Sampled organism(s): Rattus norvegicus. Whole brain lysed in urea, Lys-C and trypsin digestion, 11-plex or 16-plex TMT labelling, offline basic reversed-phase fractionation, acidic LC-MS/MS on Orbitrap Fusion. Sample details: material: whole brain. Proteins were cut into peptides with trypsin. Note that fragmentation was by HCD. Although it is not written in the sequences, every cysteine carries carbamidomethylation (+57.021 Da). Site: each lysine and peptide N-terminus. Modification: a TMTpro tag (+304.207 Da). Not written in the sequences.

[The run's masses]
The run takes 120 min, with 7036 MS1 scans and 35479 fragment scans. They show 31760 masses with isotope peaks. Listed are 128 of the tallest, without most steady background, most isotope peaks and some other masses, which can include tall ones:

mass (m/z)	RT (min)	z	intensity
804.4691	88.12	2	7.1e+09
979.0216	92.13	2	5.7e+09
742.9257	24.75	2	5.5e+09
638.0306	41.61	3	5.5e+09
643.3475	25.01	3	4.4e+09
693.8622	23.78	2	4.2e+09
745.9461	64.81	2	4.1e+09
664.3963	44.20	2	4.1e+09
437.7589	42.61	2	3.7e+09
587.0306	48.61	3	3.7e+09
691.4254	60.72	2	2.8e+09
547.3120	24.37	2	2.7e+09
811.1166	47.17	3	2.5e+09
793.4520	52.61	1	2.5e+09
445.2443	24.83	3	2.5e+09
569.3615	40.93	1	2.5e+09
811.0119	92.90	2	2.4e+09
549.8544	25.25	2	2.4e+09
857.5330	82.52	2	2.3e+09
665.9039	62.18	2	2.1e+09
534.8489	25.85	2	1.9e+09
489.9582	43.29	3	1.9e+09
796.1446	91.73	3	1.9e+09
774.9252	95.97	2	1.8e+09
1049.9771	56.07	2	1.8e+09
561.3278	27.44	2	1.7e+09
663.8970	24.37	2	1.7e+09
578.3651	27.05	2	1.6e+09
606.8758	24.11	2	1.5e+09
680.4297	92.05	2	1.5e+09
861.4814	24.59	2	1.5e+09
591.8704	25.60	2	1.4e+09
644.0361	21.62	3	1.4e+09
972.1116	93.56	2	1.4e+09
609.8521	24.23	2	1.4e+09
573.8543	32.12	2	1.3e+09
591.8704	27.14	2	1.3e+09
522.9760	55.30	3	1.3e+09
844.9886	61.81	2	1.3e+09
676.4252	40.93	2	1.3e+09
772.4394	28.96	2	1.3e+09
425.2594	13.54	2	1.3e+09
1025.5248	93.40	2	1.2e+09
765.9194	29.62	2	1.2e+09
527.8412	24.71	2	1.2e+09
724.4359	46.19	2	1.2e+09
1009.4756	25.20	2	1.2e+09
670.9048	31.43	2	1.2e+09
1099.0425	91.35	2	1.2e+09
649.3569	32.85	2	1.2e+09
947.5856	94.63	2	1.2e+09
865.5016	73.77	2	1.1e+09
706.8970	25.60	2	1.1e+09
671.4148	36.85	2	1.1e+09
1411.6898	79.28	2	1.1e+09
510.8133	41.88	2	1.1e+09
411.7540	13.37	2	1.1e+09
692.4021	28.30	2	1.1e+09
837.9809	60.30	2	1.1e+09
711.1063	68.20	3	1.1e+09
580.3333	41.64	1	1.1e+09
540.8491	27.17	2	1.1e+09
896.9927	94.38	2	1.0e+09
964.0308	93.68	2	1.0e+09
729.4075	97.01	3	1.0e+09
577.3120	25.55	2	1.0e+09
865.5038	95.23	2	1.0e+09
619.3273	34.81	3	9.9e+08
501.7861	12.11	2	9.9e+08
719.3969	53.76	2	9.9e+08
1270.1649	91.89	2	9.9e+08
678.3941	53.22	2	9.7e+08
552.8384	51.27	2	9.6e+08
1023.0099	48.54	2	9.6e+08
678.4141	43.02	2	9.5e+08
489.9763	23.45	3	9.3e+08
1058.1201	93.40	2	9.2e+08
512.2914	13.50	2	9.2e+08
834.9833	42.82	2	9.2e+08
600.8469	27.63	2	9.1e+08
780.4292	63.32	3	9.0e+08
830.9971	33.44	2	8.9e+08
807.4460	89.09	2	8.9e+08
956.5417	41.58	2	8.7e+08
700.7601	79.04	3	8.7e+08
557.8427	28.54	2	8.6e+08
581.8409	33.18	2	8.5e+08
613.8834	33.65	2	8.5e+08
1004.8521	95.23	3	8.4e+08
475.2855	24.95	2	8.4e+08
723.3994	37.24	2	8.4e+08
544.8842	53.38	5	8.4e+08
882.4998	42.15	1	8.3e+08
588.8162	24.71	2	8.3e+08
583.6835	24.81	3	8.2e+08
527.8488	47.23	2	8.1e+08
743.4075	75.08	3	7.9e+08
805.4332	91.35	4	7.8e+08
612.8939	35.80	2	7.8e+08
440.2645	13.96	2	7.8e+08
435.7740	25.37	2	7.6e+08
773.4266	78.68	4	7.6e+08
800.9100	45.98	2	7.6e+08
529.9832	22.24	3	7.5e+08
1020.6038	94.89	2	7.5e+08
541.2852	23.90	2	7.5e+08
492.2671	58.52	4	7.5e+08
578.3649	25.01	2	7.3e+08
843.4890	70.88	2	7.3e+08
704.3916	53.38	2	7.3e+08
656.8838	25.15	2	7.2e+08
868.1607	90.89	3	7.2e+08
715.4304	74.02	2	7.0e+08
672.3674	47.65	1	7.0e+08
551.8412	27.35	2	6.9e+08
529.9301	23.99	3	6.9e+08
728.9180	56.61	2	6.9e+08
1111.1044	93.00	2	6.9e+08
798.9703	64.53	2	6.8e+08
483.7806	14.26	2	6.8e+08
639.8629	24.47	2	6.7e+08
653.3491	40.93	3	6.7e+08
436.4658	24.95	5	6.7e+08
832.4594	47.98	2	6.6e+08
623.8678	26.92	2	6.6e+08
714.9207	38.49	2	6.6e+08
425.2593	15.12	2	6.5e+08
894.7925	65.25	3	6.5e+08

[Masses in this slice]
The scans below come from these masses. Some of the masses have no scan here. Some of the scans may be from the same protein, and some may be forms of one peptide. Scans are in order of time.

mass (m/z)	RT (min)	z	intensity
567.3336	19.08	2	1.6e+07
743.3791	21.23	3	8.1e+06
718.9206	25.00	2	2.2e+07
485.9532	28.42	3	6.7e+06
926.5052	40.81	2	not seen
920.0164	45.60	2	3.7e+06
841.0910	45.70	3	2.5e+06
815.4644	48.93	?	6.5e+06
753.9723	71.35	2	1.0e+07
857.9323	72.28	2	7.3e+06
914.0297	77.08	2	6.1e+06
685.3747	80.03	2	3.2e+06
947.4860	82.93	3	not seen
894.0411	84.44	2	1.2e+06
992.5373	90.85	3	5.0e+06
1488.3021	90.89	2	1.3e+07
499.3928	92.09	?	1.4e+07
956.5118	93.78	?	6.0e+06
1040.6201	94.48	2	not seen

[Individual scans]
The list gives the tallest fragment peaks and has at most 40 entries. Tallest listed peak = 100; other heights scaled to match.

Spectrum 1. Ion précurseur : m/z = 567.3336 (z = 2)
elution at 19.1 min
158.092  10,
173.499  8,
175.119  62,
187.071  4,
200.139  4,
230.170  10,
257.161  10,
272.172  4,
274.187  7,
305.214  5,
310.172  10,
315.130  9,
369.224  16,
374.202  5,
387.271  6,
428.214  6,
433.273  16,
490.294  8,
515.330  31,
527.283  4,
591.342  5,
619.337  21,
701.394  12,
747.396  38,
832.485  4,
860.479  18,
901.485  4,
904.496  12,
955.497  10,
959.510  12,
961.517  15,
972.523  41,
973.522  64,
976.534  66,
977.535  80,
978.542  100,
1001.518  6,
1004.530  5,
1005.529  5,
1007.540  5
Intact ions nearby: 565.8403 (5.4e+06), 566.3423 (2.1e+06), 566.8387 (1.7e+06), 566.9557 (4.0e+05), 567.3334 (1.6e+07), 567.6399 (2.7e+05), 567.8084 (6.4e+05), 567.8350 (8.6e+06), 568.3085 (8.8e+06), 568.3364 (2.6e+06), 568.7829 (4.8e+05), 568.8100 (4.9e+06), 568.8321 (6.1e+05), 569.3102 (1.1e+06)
Ion assignments: 175.119 is y(1), 747.396 is b(4), 515.330 is y(4), 619.337 is b(3), 860.479 is b(5), 433.273 is b(1), 701.394 is y(6), 257.161 is y(2)-NH3, 158.092 is y(1)-NH3, 315.130 is internal GEQ, 490.294 is b(2), 274.187 is y(2), 387.271 is y(3), 428.214 is internal GEQL, 591.342 is a(3), 305.214 is intact tag, 832.485 is a(5)
Assignment: QGEQLVR
Est. probability: 0.95
Alternatives: none
From: Sarcoplasmic/endoplasmic reticulum calcium ATPase 3 (Atp2a3, P18596)

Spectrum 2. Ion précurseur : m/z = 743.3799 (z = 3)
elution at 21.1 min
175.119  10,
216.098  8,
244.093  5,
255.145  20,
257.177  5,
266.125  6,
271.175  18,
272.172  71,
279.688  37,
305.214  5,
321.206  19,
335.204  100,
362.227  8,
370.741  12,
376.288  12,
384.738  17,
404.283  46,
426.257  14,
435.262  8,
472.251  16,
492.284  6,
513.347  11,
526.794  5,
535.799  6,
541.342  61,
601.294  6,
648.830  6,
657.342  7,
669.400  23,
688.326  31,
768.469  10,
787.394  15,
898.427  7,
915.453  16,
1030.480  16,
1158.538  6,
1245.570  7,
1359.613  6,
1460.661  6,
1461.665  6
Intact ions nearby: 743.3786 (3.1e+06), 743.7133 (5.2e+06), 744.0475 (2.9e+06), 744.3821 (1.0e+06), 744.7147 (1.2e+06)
Ion assignments: 335.204 is b(3)(2+), 272.172 is y(2), 541.342 is b(2), 404.283 is b(1), 688.326 is y(6), 669.400 is b(3), 255.145 is y(2)-NH3, 271.175 is b(2)(2+), 384.738 is b(4)(2+), 472.251 is y(4), 1030.480 is y(9), 915.453 is y(8), 787.394 is y(7), 426.257 is b(5)-H2O(2+), 376.288 is a(1), 513.347 is a(2), 768.469 is b(4), 175.119 is y(1), 216.098 is internal TN, 435.262 is b(5)(2+), 898.427 is y(8)-NH3, 1245.570 is y(11), 657.342 is b(9)(2+), 492.284 is b(6)(2+), 601.294 is y(5), 1359.613 is y(12), 1461.665 is y(13) iso1, 1460.661 is y(13), 535.799 is b(7)(2+), 266.125 is internal HQ, 648.830 is b(9)-NH3(2+), 1158.538 is y(10), 244.093 is internal QD, 305.214 is intact tag, 526.794 is b(7)-H2O(2+)
Assignment: VHQVTNSQDQVSEAEPR
Est. probability: 0.99
Alternatives: none
From: eEF1A lysine and N-terminal methyltransferase (Mettl13, A0A8I5ZV13)

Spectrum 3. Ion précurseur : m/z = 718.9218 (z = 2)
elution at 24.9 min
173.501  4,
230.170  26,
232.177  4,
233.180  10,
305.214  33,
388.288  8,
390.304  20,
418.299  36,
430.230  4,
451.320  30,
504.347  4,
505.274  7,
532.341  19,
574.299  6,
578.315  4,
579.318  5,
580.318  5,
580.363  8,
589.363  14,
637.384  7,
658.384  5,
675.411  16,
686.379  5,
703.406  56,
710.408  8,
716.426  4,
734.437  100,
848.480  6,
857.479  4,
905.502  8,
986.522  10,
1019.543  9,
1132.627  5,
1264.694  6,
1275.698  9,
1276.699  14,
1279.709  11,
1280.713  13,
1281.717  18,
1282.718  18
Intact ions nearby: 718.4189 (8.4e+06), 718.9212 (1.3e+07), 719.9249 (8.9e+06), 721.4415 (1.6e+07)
Ion assignments: 734.437 is y(4), 703.406 is b(4), 418.299 is b(1), 305.214 is intact tag, 451.320 is y(1), 390.304 is a(1), 532.341 is b(2), 675.411 is a(4), 589.363 is b(3), 986.522 is b(7), 1019.543 is y(7), 580.363 is y(2), 905.502 is y(6), 710.408 is parent-NH3(2+), 637.384 is y(3), 848.480 is y(5), 686.379 is b(4)-NH3, 504.347 is a(2), 857.479 is b(6), 716.426 is y(4)-H2O
Assignment: LNGNPGEK
Est. probability: 0.99
Alternatives: none
From: Neuronal vesicle trafficking-associated protein 2 (Nsg2, Q3KR51)

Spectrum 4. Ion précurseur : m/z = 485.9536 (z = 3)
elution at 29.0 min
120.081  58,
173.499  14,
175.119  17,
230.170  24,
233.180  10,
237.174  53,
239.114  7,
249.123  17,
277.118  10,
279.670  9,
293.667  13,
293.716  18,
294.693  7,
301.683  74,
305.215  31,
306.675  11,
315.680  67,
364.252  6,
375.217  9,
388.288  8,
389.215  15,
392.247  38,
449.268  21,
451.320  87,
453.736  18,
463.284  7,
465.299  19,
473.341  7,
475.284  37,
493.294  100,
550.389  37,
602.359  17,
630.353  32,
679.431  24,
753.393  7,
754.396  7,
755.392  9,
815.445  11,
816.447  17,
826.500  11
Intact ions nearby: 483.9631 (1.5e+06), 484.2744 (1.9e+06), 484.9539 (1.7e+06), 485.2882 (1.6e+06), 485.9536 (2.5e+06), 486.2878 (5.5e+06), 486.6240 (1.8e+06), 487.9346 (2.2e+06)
Ion assignments: 493.294 is b(2), 451.320 is y(1), 315.680 is b(3)(2+), 120.081 is imm F, 392.247 is b(1), 550.389 is y(2), 475.284 is b(2)-H2O, 630.353 is b(3), 305.215 is intact tag, 679.431 is y(3), 465.299 is a(2), 453.736 is b(5)(2+), 602.359 is a(3), 249.123 is internal FE-CO, 389.215 is b(4)(2+), 306.675 is b(3)-H2O(2+), 826.500 is y(4), 277.118 is internal FE, 239.114 is internal TH, 364.252 is a(1)
Assignment: STHFEVK
Est. probability: 0.99
Alternatives: none
From: Complement C4 (C4, P08649)

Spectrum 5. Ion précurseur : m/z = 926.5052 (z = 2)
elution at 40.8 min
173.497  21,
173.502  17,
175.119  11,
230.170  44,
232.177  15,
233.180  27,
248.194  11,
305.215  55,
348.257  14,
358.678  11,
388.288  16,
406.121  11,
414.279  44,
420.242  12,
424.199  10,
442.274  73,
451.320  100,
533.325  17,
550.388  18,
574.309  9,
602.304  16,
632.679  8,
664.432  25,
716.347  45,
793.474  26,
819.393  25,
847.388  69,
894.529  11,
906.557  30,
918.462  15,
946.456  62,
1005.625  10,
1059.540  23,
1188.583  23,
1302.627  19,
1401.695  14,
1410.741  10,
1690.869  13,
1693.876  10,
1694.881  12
Ion assignments: 451.320 is y(1), 442.274 is b(1), 847.388 is b(4), 946.456 is b(5), 305.215 is intact tag, 716.347 is b(3), 414.279 is a(1), 906.557 is y(5), 793.474 is y(4), 819.393 is a(4), 664.432 is y(3), 1188.583 is b(7), 1059.540 is b(6), 1302.627 is b(8), 550.388 is y(2), 602.304 is b(2), 918.462 is a(5), 1401.695 is b(9), 406.121 is internal CNM, 1410.741 is y(9), 1005.625 is y(6), 574.309 is a(2)
Assignment: HCNMVLENVK
Est. probability: 0.99
Alternatives: none
From: snRNP core protein D2 (Snrpd2, A0ABK0LAP5)

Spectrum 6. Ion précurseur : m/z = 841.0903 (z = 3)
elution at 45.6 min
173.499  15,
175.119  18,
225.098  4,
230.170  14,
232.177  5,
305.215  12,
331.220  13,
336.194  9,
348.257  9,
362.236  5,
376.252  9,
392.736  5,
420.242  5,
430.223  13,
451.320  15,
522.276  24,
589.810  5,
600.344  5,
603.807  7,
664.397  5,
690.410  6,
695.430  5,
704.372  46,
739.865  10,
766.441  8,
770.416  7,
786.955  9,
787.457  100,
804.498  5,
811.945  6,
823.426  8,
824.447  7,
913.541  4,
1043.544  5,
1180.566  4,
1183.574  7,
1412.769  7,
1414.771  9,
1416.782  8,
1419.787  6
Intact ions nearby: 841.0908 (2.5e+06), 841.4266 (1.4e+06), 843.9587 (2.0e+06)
Ion assignments: 522.276 is b(8)(2+), 175.119 is y(1), 331.220 is y(2), 430.223 is y(7)(2+), 305.215 is intact tag, 739.865 is y(12)(2+), 348.257 is a(1), 376.252 is b(1), 336.194 is b(4)(2+), 603.807 is b(9)(2+), 600.344 is b(3), 392.736 is b(5)(2+), 1043.544 is b(8)
Assignment: AHSALSGDYVIEDVQGEDRR
Est. probability: 0.90
Alternatives: none
From: eEF1A lysine and N-terminal methyltransferase (Mettl13, A0A8I5ZV13)

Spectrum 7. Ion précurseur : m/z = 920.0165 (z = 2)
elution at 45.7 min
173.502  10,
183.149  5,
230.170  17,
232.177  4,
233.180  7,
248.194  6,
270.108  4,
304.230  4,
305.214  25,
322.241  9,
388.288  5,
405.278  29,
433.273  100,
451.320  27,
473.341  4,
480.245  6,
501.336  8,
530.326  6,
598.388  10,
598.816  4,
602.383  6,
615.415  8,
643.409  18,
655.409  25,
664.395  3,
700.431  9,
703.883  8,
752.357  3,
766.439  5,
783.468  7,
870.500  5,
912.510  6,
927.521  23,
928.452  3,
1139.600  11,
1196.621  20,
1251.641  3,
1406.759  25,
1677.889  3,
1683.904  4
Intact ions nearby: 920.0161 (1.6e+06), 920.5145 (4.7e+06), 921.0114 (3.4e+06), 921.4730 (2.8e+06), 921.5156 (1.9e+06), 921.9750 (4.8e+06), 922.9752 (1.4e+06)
Ion assignments: 433.273 is b(1), 405.278 is a(1), 451.320 is y(1), 305.214 is intact tag, 655.409 is y(3), 1406.759 is y(11), 927.521 is y(6), 1196.621 is y(9), 643.409 is b(3), 1139.600 is y(8), 598.388 is y(2), 700.431 is b(4), 615.415 is a(3), 703.883 is y(11)(2+), 783.468 is y(4), 912.510 is b(6), 480.245 is internal PLGPD, 530.326 is b(2), 870.500 is y(5), 766.439 is y(4)-NH3, 598.816 is y(9)(2+), 270.108 is internal GPD
Assignment: QPLGPDGSQGFK
Est. probability: 0.99
Alternatives: none
From: SUZ RNA-binding domain-containing (Szrd1, Q5XIA2)

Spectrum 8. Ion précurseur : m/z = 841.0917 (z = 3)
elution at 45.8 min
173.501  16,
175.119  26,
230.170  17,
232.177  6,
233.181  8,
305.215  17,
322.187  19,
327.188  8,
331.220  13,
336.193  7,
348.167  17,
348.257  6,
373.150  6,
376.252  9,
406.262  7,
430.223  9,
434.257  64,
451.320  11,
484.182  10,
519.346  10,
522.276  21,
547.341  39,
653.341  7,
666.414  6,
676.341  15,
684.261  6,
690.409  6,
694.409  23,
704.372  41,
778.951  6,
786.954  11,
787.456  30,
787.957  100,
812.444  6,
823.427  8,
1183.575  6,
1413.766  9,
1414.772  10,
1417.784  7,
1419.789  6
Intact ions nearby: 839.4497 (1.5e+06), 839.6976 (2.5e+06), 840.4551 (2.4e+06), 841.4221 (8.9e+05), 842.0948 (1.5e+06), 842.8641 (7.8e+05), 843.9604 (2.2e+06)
Same precursor as scan 6 and at about the same time. The peaks in common include scan 6's b(1), b(4)(2+), b(8)(2+), y(1), y(2) and y(7)(2+).
Ion assignments: 175.119 is y(1), 522.276 is b(8)(2+), 305.215 is intact tag, 331.220 is y(2), 376.252 is b(1), 430.223 is y(7)(2+), 327.188 is b(4)-H2O(2+), 336.193 is b(4)(2+), 653.341 is b(10)(2+), 348.257 is a(1)
Assignment: AHSALSGDYVIEDVQGEDRR
Est. probability: 0.90
Alternatives: none
From: eEF1A lysine and N-terminal methyltransferase (Mettl13, A0A8I5ZV13)

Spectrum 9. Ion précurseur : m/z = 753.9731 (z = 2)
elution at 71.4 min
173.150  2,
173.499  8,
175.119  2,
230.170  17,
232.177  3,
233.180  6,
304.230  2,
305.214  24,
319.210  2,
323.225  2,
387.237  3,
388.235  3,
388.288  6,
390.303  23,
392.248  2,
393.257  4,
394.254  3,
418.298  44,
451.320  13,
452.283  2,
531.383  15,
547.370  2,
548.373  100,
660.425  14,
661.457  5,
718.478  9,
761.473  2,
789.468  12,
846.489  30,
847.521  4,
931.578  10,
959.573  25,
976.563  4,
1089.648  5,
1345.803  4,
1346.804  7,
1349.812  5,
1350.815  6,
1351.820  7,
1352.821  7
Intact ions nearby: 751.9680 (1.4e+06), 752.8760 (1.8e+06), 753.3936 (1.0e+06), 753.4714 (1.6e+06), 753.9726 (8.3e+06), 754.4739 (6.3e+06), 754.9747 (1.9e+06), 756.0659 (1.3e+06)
Ion assignments: 548.373 is y(2), 418.298 is b(1), 846.489 is b(5), 959.573 is b(6), 305.214 is intact tag, 390.303 is a(1), 531.383 is b(2), 660.425 is b(3), 451.320 is y(1), 789.468 is b(4), 931.578 is a(6), 718.478 is y(4), 661.457 is y(3), 1089.648 is y(7), 847.521 is y(5), 976.563 is y(6), 761.473 is a(4)
Assignment: ILEEGLPK
Est. probability: 0.99
Alternatives: none
From: Progestin and adipoQ receptor family member VIII (Paqr8, A0A8I5XVB9)

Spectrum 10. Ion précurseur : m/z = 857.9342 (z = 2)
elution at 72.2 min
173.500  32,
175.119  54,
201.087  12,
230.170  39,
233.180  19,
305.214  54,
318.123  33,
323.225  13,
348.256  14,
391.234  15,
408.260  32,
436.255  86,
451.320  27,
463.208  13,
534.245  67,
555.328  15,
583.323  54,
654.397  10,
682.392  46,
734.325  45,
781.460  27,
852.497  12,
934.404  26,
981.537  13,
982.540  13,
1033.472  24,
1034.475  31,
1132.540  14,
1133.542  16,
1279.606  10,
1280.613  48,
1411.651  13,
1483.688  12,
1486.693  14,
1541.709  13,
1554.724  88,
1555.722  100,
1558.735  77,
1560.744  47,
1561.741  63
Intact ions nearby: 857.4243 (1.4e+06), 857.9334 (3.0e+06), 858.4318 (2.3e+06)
Ion assignments: 436.255 is b(1), 534.245 is y(5), 175.119 is y(1), 305.214 is intact tag, 583.323 is b(2), 682.392 is b(3), 734.325 is y(7), 318.123 is y(2)-NH3, 408.260 is a(1), 1034.475 is y(10) iso1, 781.460 is b(4), 934.404 is y(9), 1033.472 is y(10), 1133.542 is y(11) iso1, 555.328 is a(2), 1132.540 is y(11), 463.208 is y(4), 982.540 is b(6) iso1, 981.537 is b(6), 201.087 is internal AE, 852.497 is b(5), 1279.606 is y(12), 654.397 is a(3)
Assignment: MFVVAEAEAGACR
Est. probability: 0.99
Alternatives: none
From: Sarcoplasmic/endoplasmic reticulum calcium ATPase 3 (Atp2a3, P18596)

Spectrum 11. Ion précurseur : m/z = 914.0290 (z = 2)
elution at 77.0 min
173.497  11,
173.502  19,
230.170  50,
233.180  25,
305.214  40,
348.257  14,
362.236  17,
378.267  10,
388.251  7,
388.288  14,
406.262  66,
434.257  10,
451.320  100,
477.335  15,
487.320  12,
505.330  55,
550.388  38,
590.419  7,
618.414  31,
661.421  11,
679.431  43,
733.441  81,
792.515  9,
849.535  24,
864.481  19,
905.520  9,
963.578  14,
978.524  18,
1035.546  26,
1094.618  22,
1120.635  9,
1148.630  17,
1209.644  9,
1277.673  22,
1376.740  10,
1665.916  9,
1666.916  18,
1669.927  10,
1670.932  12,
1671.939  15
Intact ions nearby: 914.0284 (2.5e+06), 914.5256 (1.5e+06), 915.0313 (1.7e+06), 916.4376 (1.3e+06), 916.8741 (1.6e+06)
Ion assignments: 451.320 is y(1), 733.441 is b(4), 406.262 is b(1), 505.330 is b(2), 679.431 is y(3), 305.214 is intact tag, 550.388 is y(2), 618.414 is b(3), 1035.546 is b(7), 849.535 is y(5), 1094.618 is y(7), 1277.673 is b(9), 864.481 is b(5), 978.524 is b(6), 1148.630 is b(8), 477.335 is a(2), 963.578 is y(6), 487.320 is b(2)-H2O, 661.421 is y(3)-H2O, 378.267 is a(1), 1376.740 is b(10), 1209.644 is y(8), 905.520 is parent-NH3(2+), 792.515 is y(4), 1120.635 is a(8), 590.419 is a(3)
Assignment: TVIDMNGIEVK
Est. probability: 0.99
Alternatives: none
From: Breakpoint cluster region protein (Bcr, F1LXF1)

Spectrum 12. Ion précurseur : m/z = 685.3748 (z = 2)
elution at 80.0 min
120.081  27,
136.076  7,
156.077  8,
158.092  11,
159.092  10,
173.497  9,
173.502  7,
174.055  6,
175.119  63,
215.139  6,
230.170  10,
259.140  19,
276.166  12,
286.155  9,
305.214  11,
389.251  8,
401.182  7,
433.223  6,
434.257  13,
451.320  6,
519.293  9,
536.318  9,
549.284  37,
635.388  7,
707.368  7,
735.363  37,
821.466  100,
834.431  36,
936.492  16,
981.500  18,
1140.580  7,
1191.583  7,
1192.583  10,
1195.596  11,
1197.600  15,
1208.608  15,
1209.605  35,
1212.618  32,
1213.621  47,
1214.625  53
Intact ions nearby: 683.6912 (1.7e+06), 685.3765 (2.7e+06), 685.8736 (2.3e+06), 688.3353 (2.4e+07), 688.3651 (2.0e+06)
Ion assignments: 821.466 is y(6), 175.119 is y(1), 549.284 is b(2), 735.363 is b(3), 834.431 is b(4), 120.081 is imm F, 259.140 is y(2)-NH3, 981.500 is b(5), 936.492 is y(7), 434.257 is b(1), 276.166 is y(2), 158.092 is y(1)-NH3, 305.214 is intact tag, 159.092 is imm W, 519.293 is y(4)-NH3, 286.155 is internal WV, 536.318 is y(4), 389.251 is y(3), 401.182 is internal DWV, 707.368 is a(3), 635.388 is y(5), 433.223 is internal WVF, 215.139 is internal LT
Assignment: EDWVFLTR
Est. probability: 0.99
Alternatives: none
From: RCG54369 (Tmem145, A6J953)

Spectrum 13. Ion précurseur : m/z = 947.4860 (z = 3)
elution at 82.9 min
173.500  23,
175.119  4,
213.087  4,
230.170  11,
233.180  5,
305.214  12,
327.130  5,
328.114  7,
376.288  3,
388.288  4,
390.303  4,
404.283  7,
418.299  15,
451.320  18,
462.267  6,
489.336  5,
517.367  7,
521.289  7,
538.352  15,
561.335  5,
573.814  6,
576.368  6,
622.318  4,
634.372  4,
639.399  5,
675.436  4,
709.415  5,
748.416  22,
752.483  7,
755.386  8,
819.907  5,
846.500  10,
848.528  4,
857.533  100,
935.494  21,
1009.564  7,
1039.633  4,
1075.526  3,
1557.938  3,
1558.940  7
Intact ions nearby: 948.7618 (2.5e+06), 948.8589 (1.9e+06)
Ion assignments: 451.320 is y(1), 418.299 is b(1), 538.352 is y(2), 305.214 is intact tag, 846.500 is b(5), 755.386 is b(10)(2+), 1009.564 is b(6), 517.367 is b(2), 573.814 is b(7)(2+), 819.907 is b(11)(2+), 390.303 is a(1)
Assignment: LVNSQYHFTDEYLECVSK
Est. probability: 0.99
Alternatives: none
From: Glypican 4 (Gpc4, Q642B0)

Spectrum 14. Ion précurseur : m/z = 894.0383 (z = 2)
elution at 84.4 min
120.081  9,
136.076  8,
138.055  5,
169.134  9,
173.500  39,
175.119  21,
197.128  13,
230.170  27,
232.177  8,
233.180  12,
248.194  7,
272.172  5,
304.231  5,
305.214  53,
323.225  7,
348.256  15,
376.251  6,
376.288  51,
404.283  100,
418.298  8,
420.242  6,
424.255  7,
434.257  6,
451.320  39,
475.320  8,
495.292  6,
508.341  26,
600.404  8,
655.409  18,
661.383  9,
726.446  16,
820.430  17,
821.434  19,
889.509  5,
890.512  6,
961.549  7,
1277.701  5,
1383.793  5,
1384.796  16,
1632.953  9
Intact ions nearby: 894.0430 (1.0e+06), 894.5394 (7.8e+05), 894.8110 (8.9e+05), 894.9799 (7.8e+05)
Ion assignments: 404.283 is b(1), 305.214 is intact tag, 376.288 is a(1), 451.320 is y(1), 508.341 is y(2), 655.409 is y(3), 726.446 is y(4), 197.128 is internal PV, 120.081 is imm F, 169.134 is internal PV-CO, 600.404 is b(3), 136.076 is imm Y, 424.255 is internal PVVQ, 495.292 is internal PVVQA, 1383.793 is y(10), 889.509 is y(5)
Assignment: VPVVQAYAFGK
Est. probability: 0.99
Alternatives: none
From: 5'-nucleotidase (Nt5e, P21588)

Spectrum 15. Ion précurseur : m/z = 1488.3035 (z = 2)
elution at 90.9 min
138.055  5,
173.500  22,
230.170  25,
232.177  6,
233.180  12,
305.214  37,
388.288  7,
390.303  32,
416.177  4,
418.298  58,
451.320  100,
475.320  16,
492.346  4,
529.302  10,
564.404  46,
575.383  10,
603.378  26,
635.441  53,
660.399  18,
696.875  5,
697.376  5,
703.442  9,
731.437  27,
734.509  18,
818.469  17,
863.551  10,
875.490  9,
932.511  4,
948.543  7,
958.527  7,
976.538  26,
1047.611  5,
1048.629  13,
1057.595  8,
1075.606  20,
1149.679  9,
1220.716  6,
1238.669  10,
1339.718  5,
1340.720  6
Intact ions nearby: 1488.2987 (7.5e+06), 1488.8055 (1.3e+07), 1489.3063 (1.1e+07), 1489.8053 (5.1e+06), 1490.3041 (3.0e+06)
Ion assignments: 451.320 is y(1), 418.298 is b(1), 635.441 is y(3), 564.404 is y(2), 305.214 is intact tag, 390.303 is a(1), 731.437 is b(5), 603.378 is b(3), 976.538 is b(8), 1075.606 is b(9), 734.509 is y(4), 660.399 is b(4), 818.469 is b(6), 475.320 is b(2), 1048.629 is y(7), 863.551 is y(5), 1238.669 is b(10), 575.383 is a(3), 703.442 is a(5), 1149.679 is y(8), 875.490 is b(7), 1057.595 is b(9)-H2O, 958.527 is b(8)-H2O, 948.543 is a(8), 1340.720 is b(11) iso1, 1220.716 is y(9), 1047.611 is a(9), 1339.718 is b(11), 416.177 is internal TGQE
Assignment: IGQGASGTVYTAMDVATGQEVAIK
Est. probability: 0.99
Alternatives: none
From: Serine/threonine-protein kinase PAK 1 (Pak1, P35465)

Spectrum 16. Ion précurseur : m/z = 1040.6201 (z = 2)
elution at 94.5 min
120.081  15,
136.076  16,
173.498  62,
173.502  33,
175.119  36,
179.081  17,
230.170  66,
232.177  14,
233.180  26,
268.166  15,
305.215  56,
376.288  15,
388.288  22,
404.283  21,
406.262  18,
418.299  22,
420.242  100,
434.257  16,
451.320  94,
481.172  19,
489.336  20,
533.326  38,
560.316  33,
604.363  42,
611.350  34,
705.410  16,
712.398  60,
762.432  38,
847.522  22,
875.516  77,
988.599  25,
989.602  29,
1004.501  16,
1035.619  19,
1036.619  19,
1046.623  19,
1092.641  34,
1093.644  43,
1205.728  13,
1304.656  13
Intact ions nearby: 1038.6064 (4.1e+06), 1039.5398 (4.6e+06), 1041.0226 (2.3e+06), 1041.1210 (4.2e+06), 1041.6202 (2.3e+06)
Ion assignments: 420.242 is b(1), 451.320 is y(1), 875.516 is b(6), 712.398 is y(3), 305.215 is intact tag, 1093.644 is y(7) iso1, 604.363 is b(3), 533.326 is b(2), 762.432 is b(5), 611.350 is y(2), 1092.641 is y(7), 989.602 is b(7) iso1, 988.599 is b(7), 847.522 is a(6), 1036.619 is y(6) iso1, 1035.619 is y(6), 705.410 is b(4), 268.166 is internal IGP, 1205.728 is y(8)
Assignment: DIATGLIGPLITCK
Est. probability: 0.99
Alternatives: none
From: Hephaestin (Heph, Q920H8)

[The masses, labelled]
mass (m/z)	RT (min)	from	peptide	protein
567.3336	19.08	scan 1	QGEQLVR	Atp2a3
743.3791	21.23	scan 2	VHQVTNSQDQVSEAEPR	Mettl13
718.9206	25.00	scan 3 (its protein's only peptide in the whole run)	LNGNPGEK	Nsg2 (rests on one peptide)
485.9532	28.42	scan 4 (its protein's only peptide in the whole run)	STHFEVK	C4 (rests on one peptide)
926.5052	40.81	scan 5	HCNMVLENVK	Snrpd2
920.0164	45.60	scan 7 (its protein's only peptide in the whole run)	QPLGPDGSQGFK	Szrd1 (rests on one peptide)
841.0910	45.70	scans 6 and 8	AHSALSGDYVIEDVQGEDRR	Mettl13
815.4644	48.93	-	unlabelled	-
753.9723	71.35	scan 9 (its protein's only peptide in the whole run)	ILEEGLPK	Paqr8 (rests on one peptide)
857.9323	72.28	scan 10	MFVVAEAEAGACR	Atp2a3
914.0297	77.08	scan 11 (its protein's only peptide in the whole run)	TVIDMNGIEVK	Bcr (rests on one peptide)
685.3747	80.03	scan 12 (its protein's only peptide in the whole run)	EDWVFLTR	Tmem145 (rests on one peptide)
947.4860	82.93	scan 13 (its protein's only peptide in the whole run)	LVNSQYHFTDEYLECVSK	Gpc4 (rests on one peptide)
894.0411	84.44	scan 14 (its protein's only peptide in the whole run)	VPVVQAYAFGK	Nt5e (rests on one peptide)
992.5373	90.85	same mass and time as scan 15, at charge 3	IGQGASGTVYTAMDVATGQEVAIK	Pak1
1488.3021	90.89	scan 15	IGQGASGTVYTAMDVATGQEVAIK	Pak1
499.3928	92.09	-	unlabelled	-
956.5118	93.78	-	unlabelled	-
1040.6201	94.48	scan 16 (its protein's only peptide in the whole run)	DIATGLIGPLITCK	Heph (rests on one peptide)

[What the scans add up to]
- Scans 1 and 10: 2 peptides of Sarcoplasmic/endoplasmic reticulum calcium ATPase 3 (Atp2a3, P18596). These scans cover residues 366-378 and 397-403 of its 999 residues.
- Scans 2, 6 and 8: 2 peptides of eEF1A lysine and N-terminal methyltransferase (Mettl13, A0A8I5ZV13). These scans cover residues 183-199 and 390-409 of its 705 residues.